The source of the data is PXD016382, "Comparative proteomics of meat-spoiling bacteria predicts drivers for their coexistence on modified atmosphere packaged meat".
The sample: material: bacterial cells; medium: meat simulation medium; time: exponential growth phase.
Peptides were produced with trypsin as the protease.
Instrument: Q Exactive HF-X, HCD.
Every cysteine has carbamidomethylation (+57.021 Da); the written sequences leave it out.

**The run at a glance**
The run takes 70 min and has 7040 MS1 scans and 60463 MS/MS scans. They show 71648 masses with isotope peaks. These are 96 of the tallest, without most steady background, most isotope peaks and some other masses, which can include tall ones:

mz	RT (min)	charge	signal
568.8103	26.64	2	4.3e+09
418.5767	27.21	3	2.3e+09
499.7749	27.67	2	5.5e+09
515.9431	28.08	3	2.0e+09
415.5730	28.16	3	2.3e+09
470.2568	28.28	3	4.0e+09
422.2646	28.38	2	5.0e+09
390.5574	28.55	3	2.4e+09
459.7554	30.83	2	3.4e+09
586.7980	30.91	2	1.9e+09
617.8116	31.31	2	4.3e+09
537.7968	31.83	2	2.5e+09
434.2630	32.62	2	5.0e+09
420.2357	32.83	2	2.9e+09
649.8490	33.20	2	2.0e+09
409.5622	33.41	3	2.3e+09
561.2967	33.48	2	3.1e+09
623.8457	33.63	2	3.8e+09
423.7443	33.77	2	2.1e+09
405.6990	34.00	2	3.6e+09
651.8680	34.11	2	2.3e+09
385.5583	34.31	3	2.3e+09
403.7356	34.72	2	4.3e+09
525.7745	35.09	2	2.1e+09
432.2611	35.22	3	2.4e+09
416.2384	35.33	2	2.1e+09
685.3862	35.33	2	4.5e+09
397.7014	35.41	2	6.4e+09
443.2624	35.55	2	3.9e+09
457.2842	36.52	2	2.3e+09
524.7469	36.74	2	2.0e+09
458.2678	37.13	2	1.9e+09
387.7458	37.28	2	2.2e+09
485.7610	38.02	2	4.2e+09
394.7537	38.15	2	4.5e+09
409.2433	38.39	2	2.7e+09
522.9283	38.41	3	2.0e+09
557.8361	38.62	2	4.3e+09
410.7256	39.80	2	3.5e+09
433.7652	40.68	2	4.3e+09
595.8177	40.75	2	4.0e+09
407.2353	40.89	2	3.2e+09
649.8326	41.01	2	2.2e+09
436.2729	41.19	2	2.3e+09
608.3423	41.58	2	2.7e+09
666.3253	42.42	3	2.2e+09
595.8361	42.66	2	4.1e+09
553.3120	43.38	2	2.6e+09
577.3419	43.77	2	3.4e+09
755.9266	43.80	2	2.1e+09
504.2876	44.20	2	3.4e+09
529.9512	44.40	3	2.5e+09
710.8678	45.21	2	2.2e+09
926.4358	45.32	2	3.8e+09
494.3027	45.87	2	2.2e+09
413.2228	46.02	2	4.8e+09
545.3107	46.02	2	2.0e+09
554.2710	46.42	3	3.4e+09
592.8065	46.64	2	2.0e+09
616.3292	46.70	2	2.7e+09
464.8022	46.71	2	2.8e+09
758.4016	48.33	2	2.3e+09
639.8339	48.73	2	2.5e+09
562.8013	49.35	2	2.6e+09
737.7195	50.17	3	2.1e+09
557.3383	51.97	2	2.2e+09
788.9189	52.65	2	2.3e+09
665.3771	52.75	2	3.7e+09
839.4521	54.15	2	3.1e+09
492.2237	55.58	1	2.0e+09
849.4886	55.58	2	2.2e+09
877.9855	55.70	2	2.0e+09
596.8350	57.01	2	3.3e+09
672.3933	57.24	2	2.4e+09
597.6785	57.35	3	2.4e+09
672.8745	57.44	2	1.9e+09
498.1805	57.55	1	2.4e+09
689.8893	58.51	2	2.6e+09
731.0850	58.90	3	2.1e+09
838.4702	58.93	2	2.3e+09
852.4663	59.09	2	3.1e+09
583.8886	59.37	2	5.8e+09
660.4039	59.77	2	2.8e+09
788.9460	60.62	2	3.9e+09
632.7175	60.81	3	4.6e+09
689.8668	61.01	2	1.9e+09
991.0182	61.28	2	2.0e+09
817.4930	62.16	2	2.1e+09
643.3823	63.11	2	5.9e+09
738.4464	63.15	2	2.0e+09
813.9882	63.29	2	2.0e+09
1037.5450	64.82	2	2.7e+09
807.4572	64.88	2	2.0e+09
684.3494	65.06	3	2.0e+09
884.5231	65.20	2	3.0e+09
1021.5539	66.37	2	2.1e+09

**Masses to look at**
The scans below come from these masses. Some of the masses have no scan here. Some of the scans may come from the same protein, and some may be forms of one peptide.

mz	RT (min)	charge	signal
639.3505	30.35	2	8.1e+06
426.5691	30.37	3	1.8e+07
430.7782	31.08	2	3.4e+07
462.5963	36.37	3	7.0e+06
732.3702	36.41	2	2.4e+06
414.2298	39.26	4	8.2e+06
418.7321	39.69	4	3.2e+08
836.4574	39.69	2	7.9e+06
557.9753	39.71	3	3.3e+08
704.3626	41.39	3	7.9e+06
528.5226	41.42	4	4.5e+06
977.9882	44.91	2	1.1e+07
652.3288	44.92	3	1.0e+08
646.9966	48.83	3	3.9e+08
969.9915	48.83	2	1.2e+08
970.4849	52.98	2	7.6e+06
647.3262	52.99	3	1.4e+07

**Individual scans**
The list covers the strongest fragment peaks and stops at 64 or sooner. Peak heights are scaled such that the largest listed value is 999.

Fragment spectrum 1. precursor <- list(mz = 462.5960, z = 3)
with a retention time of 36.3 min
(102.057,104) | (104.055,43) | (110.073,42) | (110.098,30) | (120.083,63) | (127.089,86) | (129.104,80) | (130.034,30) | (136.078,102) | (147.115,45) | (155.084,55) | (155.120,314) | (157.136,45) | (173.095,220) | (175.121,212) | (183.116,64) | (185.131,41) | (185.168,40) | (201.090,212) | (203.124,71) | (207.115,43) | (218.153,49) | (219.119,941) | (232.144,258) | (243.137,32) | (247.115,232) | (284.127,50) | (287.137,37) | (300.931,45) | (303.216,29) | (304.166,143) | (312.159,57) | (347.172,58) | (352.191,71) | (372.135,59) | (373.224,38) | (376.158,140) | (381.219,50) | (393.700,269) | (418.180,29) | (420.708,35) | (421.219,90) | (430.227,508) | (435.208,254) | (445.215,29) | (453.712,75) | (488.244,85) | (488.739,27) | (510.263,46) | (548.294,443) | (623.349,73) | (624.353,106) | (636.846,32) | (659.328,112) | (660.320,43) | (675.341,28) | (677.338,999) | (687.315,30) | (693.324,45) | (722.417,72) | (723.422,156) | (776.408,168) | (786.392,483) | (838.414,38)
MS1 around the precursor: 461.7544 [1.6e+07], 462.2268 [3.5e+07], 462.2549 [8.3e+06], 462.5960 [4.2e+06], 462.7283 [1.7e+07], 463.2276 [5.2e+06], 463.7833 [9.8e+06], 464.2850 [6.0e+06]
Top candidate: IALIHYADGEKR, 70%
Identified fragments: 102.06 = immonium E | 110.07 = immonium H | 136.08 = immonium Y | 157.14 = a2 | 175.12 = y1 | 185.13 = b2 | 303.22 = y2 | 488.24 = y8++ | 636.85 = y11++ | 675.34 = y6 | 838.41 = y7

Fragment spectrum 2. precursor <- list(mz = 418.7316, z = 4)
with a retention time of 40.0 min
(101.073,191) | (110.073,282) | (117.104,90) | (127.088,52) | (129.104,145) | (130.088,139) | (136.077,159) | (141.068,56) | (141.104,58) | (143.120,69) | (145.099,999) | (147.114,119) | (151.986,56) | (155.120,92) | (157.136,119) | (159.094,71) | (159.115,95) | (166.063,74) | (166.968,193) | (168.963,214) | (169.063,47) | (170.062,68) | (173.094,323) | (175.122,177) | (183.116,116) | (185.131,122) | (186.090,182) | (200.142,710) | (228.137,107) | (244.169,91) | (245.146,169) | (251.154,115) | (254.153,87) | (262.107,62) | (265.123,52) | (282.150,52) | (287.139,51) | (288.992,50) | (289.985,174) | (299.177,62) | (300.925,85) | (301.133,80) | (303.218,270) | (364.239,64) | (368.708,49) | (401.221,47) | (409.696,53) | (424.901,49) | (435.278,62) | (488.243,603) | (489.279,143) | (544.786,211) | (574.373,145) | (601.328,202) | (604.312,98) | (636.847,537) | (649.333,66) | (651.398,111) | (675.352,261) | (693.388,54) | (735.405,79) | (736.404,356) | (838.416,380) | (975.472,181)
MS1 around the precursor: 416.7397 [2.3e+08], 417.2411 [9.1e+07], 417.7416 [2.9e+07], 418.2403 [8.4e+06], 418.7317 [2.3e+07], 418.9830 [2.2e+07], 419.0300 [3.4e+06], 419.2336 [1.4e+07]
Top candidate: TANIALIHYADGEKR, 99%
Identified fragments: 110.07 = immonium H | 136.08 = immonium Y | 145.10 = a2 | 157.14 = internal IA-CO | 173.09 = b2 | 175.12 = y1 | 185.13 = internal IA | 186.09 = internal AN | 200.14 = internal NI-CO | 228.14 = internal NI | 245.15 = y4++ | 251.15 = internal IH | 287.14 = b3 | 299.18 = internal ANI | 301.13 = internal HY | 303.22 = y2 | 364.24 = internal LIH | 401.22 = y10+++ | 424.90 = y11+++ | 435.28 = internal ALIH | 488.24 = y8++ | 489.28 = y4 | 544.79 = y9++ | 601.33 = y10++ | 604.31 = y5 | 636.85 = y11++ | 675.35 = y6 | 693.39 = y12++ | 838.42 = y7 | 975.47 = y8

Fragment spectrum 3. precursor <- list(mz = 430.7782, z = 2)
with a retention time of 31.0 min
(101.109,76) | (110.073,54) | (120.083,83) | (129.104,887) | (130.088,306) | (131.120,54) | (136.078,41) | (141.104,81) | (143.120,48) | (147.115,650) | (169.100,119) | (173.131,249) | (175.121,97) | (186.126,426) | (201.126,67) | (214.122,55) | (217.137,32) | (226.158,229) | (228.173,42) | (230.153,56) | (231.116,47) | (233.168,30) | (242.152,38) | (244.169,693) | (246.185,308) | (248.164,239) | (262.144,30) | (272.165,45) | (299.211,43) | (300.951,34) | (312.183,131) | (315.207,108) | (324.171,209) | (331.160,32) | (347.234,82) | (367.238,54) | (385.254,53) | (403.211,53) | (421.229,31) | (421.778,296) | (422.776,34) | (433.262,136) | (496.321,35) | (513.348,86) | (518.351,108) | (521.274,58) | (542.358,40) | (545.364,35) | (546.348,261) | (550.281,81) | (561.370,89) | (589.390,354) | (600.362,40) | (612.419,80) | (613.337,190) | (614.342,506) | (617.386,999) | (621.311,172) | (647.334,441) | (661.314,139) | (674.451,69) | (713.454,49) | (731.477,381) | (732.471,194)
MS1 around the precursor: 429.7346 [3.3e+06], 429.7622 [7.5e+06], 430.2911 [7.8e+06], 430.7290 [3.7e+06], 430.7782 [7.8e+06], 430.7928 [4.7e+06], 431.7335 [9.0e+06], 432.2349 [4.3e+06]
Top candidate: RYIIAPK, 95%
Identified fragments: 101.11 = immonium K | 129.10 = y1-H2O | 130.09 = y1-NH3 | 136.08 = immonium Y | 147.12 = y1 | 226.16 = y2-H2O | 244.17 = y2 | 315.21 = y3 | 433.26 = b3 | 518.35 = a4 | 546.35 = b4 | 589.39 = a5 | 600.36 = b5-NH3 | 617.39 = b5
Looks chimeric with: KGITIVTK [z=2] - 186.13 = b2 | 248.16 = y2 | 299.21 = b3 | 347.23 = y3 | 513.35 = b5 | 561.37 = y5 | 612.42 = b6 | 674.45 = y6 | 731.48 = y7

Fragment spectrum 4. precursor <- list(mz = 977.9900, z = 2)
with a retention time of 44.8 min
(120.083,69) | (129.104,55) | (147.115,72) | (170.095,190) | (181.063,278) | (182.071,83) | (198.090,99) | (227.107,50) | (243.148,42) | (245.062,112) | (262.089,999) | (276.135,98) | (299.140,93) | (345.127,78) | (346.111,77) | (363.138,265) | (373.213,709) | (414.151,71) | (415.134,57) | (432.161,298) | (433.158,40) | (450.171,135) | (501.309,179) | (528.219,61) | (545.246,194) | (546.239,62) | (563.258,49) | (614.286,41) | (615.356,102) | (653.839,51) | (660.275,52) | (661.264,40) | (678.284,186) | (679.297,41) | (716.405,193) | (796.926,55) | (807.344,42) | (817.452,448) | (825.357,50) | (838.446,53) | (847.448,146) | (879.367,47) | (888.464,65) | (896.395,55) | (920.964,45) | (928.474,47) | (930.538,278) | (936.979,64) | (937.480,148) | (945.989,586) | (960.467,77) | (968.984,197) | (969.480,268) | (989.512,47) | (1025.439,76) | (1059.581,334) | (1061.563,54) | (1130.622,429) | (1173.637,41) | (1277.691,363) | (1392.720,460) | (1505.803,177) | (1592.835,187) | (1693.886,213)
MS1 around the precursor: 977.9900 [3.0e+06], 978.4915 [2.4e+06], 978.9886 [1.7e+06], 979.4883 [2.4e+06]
Top candidate: NM(ox)TSLDFAEITTNKPEK, 99%
Identified fragments: 120.08 = immonium F | 129.10 = y1-H2O | 147.12 = y1 | 198.09 = b2-CH4SO | 227.11 = internal PE | 243.15 = internal NK | 245.06 = b2-NH3 | 262.09 = b2 | 299.14 = b3-CH4SO | 345.13 = b3-H2O | 346.11 = b3-NH3 | 363.14 = b3 | 373.21 = y3 | 432.16 = b4-H2O | 450.17 = b4 | 501.31 = y4 | 545.25 = b5-H2O | 563.26 = b5 | 614.29 = b6-CH4SO | 615.36 = y5 | 660.28 = b6-H2O | 661.26 = b6-NH3 | 678.28 = b6 | 716.41 = y6 | 796.93 = y14++ | 807.34 = b7-H2O | 817.45 = y7 | 825.36 = b7 | 838.45 = y15-H2O++ | 847.45 = y15++ | 879.37 = b8-NH3 | 896.40 = b8 | 920.96 = y16++ | 930.54 = y8 | 945.99 = p-CH4SO++ | 968.98 = p-H2O++ | 969.48 = p-NH3++ | 1025.44 = b9 | 1059.58 = y9 | 1130.62 = y10 | 1277.69 = y11 | 1392.72 = y12 | 1505.80 = y13 | 1592.84 = y14 | 1693.89 = y15

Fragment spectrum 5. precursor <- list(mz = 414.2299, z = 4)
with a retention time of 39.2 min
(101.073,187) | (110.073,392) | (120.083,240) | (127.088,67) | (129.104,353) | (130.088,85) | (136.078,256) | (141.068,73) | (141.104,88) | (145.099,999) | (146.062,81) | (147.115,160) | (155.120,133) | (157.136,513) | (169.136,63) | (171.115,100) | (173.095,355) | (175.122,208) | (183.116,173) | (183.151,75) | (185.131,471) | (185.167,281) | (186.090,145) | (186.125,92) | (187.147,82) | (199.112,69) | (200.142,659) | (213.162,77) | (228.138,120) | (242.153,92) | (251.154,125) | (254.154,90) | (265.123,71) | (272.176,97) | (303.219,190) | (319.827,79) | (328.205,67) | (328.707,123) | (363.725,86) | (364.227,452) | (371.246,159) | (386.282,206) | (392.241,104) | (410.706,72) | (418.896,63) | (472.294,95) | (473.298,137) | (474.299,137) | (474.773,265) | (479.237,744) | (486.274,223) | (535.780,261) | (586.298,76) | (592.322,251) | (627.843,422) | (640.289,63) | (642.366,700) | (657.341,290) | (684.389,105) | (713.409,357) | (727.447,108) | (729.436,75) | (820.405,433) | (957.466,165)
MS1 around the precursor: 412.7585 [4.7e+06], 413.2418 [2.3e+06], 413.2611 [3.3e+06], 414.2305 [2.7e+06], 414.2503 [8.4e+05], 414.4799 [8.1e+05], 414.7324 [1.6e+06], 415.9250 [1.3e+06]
Against scan 2, the neutral mass is about 18.01 Da lighter. Shared peaks include that scan's b2, y1 and y2. Shifted by that mass, divided by the ion's charge: scan 2's y5 to 586.30, y6 to 657.34, y7 to 820.41, y8 to 957.47, y8++ to 479.24.
Top candidate: TANIALIHYAD(-h2o)GEKR, 60%; alternatively TANIALIHYADGE(-h2o)KR, 30%
Positional isomers that this scan does not fully resolve.
Identified fragments for the first candidate: 110.07 = immonium H | 136.08 = immonium Y | 145.10 = a2 | 173.10 = b2 | 175.12 = y1 | 303.22 = y2 | 319.83 = y8+++ | 410.71 = y7++ | 418.90 = y11+++ | 479.24 = y8++ | 535.78 = y9++ | 586.30 = y5 | 592.32 = y10++ | 627.84 = y11++ | 657.34 = y6 | 684.39 = y12++ | 820.41 = y7 | 957.47 = y8

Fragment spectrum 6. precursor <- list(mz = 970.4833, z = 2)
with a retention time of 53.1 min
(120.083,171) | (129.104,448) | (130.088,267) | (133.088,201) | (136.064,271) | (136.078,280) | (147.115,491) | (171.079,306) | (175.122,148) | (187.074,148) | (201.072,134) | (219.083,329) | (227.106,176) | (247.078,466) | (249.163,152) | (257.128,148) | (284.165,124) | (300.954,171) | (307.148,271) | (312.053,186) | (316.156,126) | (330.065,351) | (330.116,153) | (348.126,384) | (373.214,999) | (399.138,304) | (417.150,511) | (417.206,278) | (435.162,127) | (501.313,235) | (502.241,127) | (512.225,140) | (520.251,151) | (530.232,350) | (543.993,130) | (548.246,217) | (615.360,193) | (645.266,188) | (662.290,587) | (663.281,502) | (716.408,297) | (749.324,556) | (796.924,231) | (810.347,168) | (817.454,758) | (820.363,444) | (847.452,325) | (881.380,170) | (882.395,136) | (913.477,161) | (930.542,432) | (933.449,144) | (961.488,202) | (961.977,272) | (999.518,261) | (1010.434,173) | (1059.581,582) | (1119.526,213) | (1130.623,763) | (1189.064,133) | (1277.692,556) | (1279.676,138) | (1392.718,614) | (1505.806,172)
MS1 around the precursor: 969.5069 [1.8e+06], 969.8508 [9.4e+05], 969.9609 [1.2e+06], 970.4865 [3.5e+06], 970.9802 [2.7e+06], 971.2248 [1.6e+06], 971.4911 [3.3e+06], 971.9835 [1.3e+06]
Against scan 4, this peptide measures about 15.01 Da lighter. Shared peaks include that scan's y8, y9, y10, y11, y12, y13, y14++ and y15++. Moved by the same mass: scan 4's b2 to 247.08, b3 to 348.13, b4 to 435.16, b5 to 548.25, b6 to 663.28.
Top candidate: N(deam)MTSLDFAEITTNKPEK, 99%
Identified fragments: 120.08 = immonium F | 129.10 = y1-H2O | 130.09 = y1-NH3 | 147.12 = y1 | 219.08 = a2 | 227.11 = internal PE | 247.08 = b2 | 316.16 = internal SLD | 330.12 = b3-H2O | 348.13 = b3 | 373.21 = y3 | 417.15 = b4-H2O | 417.21 = internal TSLD | 435.16 = b4 | 501.31 = y4 | 520.25 = a5 | 530.23 = b5-H2O | 548.25 = b5 | 615.36 = y5 | 645.27 = b6-H2O | 663.28 = b6 | 716.41 = y6 | 796.92 = y14++ | 810.35 = b7 | 817.45 = y7 | 847.45 = y15++ | 881.38 = b8 | 930.54 = y8 | 961.98 = p-NH3++ | 1010.43 = b9 | 1059.58 = y9 | 1130.62 = y10 | 1277.69 = y11 | 1392.72 = y12 | 1505.81 = y13

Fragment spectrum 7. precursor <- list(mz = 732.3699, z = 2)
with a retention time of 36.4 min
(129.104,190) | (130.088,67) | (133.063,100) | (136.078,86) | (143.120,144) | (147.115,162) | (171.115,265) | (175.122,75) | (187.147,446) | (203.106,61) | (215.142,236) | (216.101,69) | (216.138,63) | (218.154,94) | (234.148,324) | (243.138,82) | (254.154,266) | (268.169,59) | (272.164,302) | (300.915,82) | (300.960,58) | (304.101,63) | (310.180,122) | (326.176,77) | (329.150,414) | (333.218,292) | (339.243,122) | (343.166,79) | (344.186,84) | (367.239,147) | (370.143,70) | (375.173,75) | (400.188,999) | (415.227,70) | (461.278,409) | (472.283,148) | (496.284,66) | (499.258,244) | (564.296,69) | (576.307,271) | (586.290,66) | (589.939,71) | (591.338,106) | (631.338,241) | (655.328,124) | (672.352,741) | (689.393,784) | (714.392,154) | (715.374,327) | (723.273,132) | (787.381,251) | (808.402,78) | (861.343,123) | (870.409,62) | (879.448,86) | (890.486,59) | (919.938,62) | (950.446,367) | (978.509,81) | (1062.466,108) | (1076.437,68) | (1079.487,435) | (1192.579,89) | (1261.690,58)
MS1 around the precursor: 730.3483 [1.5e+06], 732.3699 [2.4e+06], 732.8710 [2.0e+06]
Top candidate: VATIEYDPNRTAN, 99%
Identified fragments: 133.06 = y1 | 136.08 = immonium Y | 143.12 = a2 | 171.12 = b2 | 254.15 = b3-H2O | 272.16 = b3 | 326.18 = internal TIE-H2O | 344.19 = internal TIE | 367.24 = b4-H2O | 415.23 = internal ATIE | 496.28 = b5-H2O | 655.33 = y6-NH3 | 672.35 = y6 | 787.38 = y7 | 950.45 = y8 | 1062.47 = y9-NH3 | 1079.49 = y9 | 1192.58 = y10

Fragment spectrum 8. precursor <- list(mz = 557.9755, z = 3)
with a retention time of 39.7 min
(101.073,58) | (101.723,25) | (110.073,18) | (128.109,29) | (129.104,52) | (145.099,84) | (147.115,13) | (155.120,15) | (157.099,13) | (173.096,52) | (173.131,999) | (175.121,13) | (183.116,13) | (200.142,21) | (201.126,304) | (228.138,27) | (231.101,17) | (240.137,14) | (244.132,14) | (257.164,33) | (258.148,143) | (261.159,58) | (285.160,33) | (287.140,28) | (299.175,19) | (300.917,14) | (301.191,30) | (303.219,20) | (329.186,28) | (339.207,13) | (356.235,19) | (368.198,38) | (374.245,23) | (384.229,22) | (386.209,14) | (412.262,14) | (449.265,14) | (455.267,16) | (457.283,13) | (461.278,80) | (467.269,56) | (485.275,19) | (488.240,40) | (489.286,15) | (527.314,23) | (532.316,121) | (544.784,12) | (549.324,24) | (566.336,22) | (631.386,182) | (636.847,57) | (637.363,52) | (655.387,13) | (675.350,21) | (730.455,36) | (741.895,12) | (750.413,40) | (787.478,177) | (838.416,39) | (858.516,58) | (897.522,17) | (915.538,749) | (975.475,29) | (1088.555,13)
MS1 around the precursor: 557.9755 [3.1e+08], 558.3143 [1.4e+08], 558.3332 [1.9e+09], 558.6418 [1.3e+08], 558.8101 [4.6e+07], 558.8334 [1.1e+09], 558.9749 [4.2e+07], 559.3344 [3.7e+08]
The same neutral mass as scan 2, in a different charge state and at about the same time. Recurring here: scan 2's y2, y4, y6, y7, y8, y8++, y9++ and y11++.
Top candidate: TANIALIHYADGEKR, 90%
Identified fragments: 110.07 = immonium H | 145.10 = a2 | 173.10 = b2 | 175.12 = y1 | 287.14 = b3 | 303.22 = y2 | 488.24 = y8++ | 489.29 = y4 | 544.78 = y9++ | 566.34 = b6-H2O | 636.85 = y11++ | 675.35 = y6 | 741.90 = y13-NH3++ | 750.41 = y13++ | 838.42 = y7 | 975.48 = y8 | 1088.56 = y9

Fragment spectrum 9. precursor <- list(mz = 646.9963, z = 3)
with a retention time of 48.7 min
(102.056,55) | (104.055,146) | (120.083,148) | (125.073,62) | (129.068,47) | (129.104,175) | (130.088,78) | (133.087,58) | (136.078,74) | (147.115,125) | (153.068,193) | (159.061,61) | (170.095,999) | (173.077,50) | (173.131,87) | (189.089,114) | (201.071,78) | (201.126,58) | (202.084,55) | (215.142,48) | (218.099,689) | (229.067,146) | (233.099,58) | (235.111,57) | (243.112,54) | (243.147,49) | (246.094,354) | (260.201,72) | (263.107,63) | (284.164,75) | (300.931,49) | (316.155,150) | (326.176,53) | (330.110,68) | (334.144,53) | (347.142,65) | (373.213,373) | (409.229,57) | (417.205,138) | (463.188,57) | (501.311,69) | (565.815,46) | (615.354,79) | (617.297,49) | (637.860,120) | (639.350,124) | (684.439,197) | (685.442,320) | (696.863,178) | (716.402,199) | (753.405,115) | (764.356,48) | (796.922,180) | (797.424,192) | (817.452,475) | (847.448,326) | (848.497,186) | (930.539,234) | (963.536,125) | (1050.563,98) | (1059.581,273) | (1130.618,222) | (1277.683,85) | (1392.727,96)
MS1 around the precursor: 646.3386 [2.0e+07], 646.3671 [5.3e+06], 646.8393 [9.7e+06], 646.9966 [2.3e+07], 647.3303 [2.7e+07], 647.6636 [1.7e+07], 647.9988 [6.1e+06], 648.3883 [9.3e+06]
Against scan 6, this peptide measures about 0.98 Da lighter. The peaks in common include scan 6's y7, y8, y9, y10, y11, y12, y14++ and y15++. Moved by the same mass: that scan's b2 to 246.09, b3 to 347.14.
Top candidate: NMTSLDFAEITTNKPEK, 99%
Identified fragments: 102.06 = immonium E | 104.06 = immonium M | 120.08 = immonium F | 129.10 = y1-H2O | 130.09 = y1-NH3 | 147.12 = y1 | 173.13 = internal SL-CO | 189.09 = internal TS | 201.13 = internal SL | 215.14 = internal IT | 218.10 = a2 | 229.07 = b2-NH3 | 233.10 = internal MT | 235.11 = internal DF-CO | 243.15 = internal NK | 246.09 = b2 | 263.11 = internal DF | 316.16 = internal SLD | 334.14 = internal DFA | 347.14 = b3 | 373.21 = y3 | 409.23 = y7++ | 417.21 = internal TSLD | 463.19 = internal DFAE | 501.31 = y4 | 565.82 = y10++ | 615.35 = y5 | 639.35 = y11++ | 696.86 = y12++ | 716.40 = y6 | 753.41 = y13++ | 796.92 = y14++ | 797.42 = y14++ isotope | 817.45 = y7 | 847.45 = y15++ | 930.54 = y8 | 1059.58 = y9 | 1130.62 = y10 | 1277.68 = y11 | 1392.73 = y12

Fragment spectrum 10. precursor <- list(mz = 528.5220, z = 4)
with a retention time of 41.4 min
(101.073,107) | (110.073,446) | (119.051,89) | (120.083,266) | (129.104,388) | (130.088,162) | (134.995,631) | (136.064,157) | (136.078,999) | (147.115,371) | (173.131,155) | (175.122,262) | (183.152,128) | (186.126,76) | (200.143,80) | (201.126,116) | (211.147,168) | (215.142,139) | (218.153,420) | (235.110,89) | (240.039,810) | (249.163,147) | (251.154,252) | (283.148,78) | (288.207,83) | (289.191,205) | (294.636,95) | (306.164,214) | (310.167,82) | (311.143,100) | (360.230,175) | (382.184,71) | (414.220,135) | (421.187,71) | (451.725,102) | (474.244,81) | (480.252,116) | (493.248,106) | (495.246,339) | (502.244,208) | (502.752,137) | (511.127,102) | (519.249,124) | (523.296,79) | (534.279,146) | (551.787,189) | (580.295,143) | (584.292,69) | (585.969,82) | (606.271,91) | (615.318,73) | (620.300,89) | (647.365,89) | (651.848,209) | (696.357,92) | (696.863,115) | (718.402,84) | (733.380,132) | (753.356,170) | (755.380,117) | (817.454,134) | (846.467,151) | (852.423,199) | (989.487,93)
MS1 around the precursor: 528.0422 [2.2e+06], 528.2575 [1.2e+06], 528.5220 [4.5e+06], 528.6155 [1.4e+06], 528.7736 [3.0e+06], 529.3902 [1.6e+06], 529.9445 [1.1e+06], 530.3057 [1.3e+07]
Against scan 4, the neutral mass is about 156.09 Da heavier. Recurring here: that scan's y1 and y7. Moved by the same mass: that scan's b4 to 606.27 (b5 here).
Top candidate: RNM(ox)TSLDFAEITTNKPEK, 90%
Identified fragments: 120.08 = immonium F | 129.10 = y1-H2O | 130.09 = y1-NH3 | 147.12 = y1 | 294.64 = b5-H2O++ | 580.30 = b15+++ | 606.27 = b5 | 696.86 = y12++ | 817.45 = y7

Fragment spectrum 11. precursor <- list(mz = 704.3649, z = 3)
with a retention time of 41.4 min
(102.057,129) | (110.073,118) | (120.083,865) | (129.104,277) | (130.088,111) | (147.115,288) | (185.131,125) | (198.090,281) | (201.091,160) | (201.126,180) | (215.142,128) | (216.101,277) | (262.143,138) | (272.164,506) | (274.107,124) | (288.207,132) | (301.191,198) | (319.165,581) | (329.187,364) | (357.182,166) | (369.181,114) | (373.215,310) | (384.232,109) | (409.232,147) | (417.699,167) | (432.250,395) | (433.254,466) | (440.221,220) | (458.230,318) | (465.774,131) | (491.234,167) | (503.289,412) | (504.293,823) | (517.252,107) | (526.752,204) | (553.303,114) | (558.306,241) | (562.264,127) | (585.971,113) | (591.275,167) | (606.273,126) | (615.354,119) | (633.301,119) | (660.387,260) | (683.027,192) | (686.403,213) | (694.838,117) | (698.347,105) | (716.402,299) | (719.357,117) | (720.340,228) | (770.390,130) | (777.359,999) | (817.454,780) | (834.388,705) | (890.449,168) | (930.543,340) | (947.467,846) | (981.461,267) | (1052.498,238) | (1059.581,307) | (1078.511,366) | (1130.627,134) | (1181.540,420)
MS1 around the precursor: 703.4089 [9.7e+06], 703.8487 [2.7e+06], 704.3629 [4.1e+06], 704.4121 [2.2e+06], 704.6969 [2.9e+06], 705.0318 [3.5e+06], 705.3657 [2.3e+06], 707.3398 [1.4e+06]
The same neutral mass as scan 10, in a different charge state and at about the same time. Recurring here: scan 10's b5, y1 and y7.
Top candidate: RNM(ox)TSLDFAEITTNKPEK, 99%
Identified fragments: 102.06 = immonium E | 120.08 = immonium F | 129.10 = y1-H2O | 130.09 = y1-NH3 | 147.12 = y1 | 373.22 = y3 | 409.23 = y7++ | 417.70 = b7++ | 465.77 = y8++ | 491.23 = b8++ | 526.75 = b9++ | 591.28 = b10++ | 606.27 = b5 | 615.35 = y5 | 683.03 = p-CH4SO+++ | 698.35 = b12++ | 716.40 = y6 | 719.36 = b6 | 770.39 = b7-CH4SO | 817.45 = y7 | 834.39 = b7 | 930.54 = y8 | 981.46 = b8 | 1052.50 = b9 | 1059.58 = y9 | 1130.63 = y10 | 1181.54 = b10

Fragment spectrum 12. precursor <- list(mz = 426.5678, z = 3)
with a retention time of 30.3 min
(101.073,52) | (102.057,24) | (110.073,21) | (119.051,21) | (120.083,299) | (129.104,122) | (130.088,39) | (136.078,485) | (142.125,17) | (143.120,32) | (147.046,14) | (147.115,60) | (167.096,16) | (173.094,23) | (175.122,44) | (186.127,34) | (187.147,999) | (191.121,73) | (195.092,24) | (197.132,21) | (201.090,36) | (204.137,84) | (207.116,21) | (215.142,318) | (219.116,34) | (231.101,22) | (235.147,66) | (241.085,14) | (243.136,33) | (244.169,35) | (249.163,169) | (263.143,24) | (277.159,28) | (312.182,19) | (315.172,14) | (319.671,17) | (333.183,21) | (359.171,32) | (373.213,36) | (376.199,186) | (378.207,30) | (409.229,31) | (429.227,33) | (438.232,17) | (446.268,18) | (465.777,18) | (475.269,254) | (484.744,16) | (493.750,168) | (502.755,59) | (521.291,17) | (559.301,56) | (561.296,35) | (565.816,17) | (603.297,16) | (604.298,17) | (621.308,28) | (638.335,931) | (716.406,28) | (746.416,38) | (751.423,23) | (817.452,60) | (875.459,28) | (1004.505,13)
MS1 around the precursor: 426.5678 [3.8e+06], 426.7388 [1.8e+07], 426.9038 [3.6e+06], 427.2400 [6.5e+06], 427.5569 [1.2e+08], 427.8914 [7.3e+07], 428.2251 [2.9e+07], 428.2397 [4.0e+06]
Relative to scan 9, this peptide measures about 661.29 Da lighter. The peaks in common include that scan's y1, y3, y6, y7, y7++ and y10++.
Top candidate: FAEITTNKPEK, 85%
Identified fragments: 102.06 = immonium E | 120.08 = immonium F | 129.10 = y1-H2O | 130.09 = y1-NH3 | 147.12 = y1 | 191.12 = a2 | 219.12 = b2 | 373.21 = y3 | 409.23 = y7++ | 465.78 = y8++ | 521.29 = y9-H2O++ | 565.82 = y10++ | 716.41 = y6 | 817.45 = y7

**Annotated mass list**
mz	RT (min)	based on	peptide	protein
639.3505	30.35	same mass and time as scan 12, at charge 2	FAEITTNKPEK	rplB
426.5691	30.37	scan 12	FAEITTNKPEK	rplB
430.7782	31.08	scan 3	RYIIAPK	rplB
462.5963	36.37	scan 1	IALIHYADGEKR (uncertain)	rplB, if the peptide is right
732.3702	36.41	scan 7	VATIEYDPNRTAN	rplB
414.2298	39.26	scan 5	TANIALIHYAD(-h2o)GEKR (site uncertain)	rplB
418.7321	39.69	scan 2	TANIALIHYADGEKR	rplB
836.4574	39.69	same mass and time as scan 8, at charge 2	TANIALIHYADGEKR	rplB
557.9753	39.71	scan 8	TANIALIHYADGEKR	rplB
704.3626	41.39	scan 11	RNM(ox)TSLDFAEITTNKPEK	rplB
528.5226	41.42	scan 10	RNM(ox)TSLDFAEITTNKPEK	rplB
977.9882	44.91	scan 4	NM(ox)TSLDFAEITTNKPEK	rplB
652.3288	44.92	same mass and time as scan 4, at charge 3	NM(ox)TSLDFAEITTNKPEK	rplB
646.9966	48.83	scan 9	NMTSLDFAEITTNKPEK	rplB
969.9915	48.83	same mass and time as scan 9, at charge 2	NMTSLDFAEITTNKPEK	rplB
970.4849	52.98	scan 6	N(deam)MTSLDFAEITTNKPEK	rplB
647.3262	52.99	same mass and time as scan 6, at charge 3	N(deam)MTSLDFAEITTNKPEK	rplB

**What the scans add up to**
- Scans 2, 3, 4, 5, 6, 7, 8, 9, 10, 11 and 12: 6 peptides of Large ribosomal subunit protein uL2 (rplB, A0A1D2JV97). These scans cover residues 14-31 and 78-108 of its 277 residues. Scan 1 may belong here too.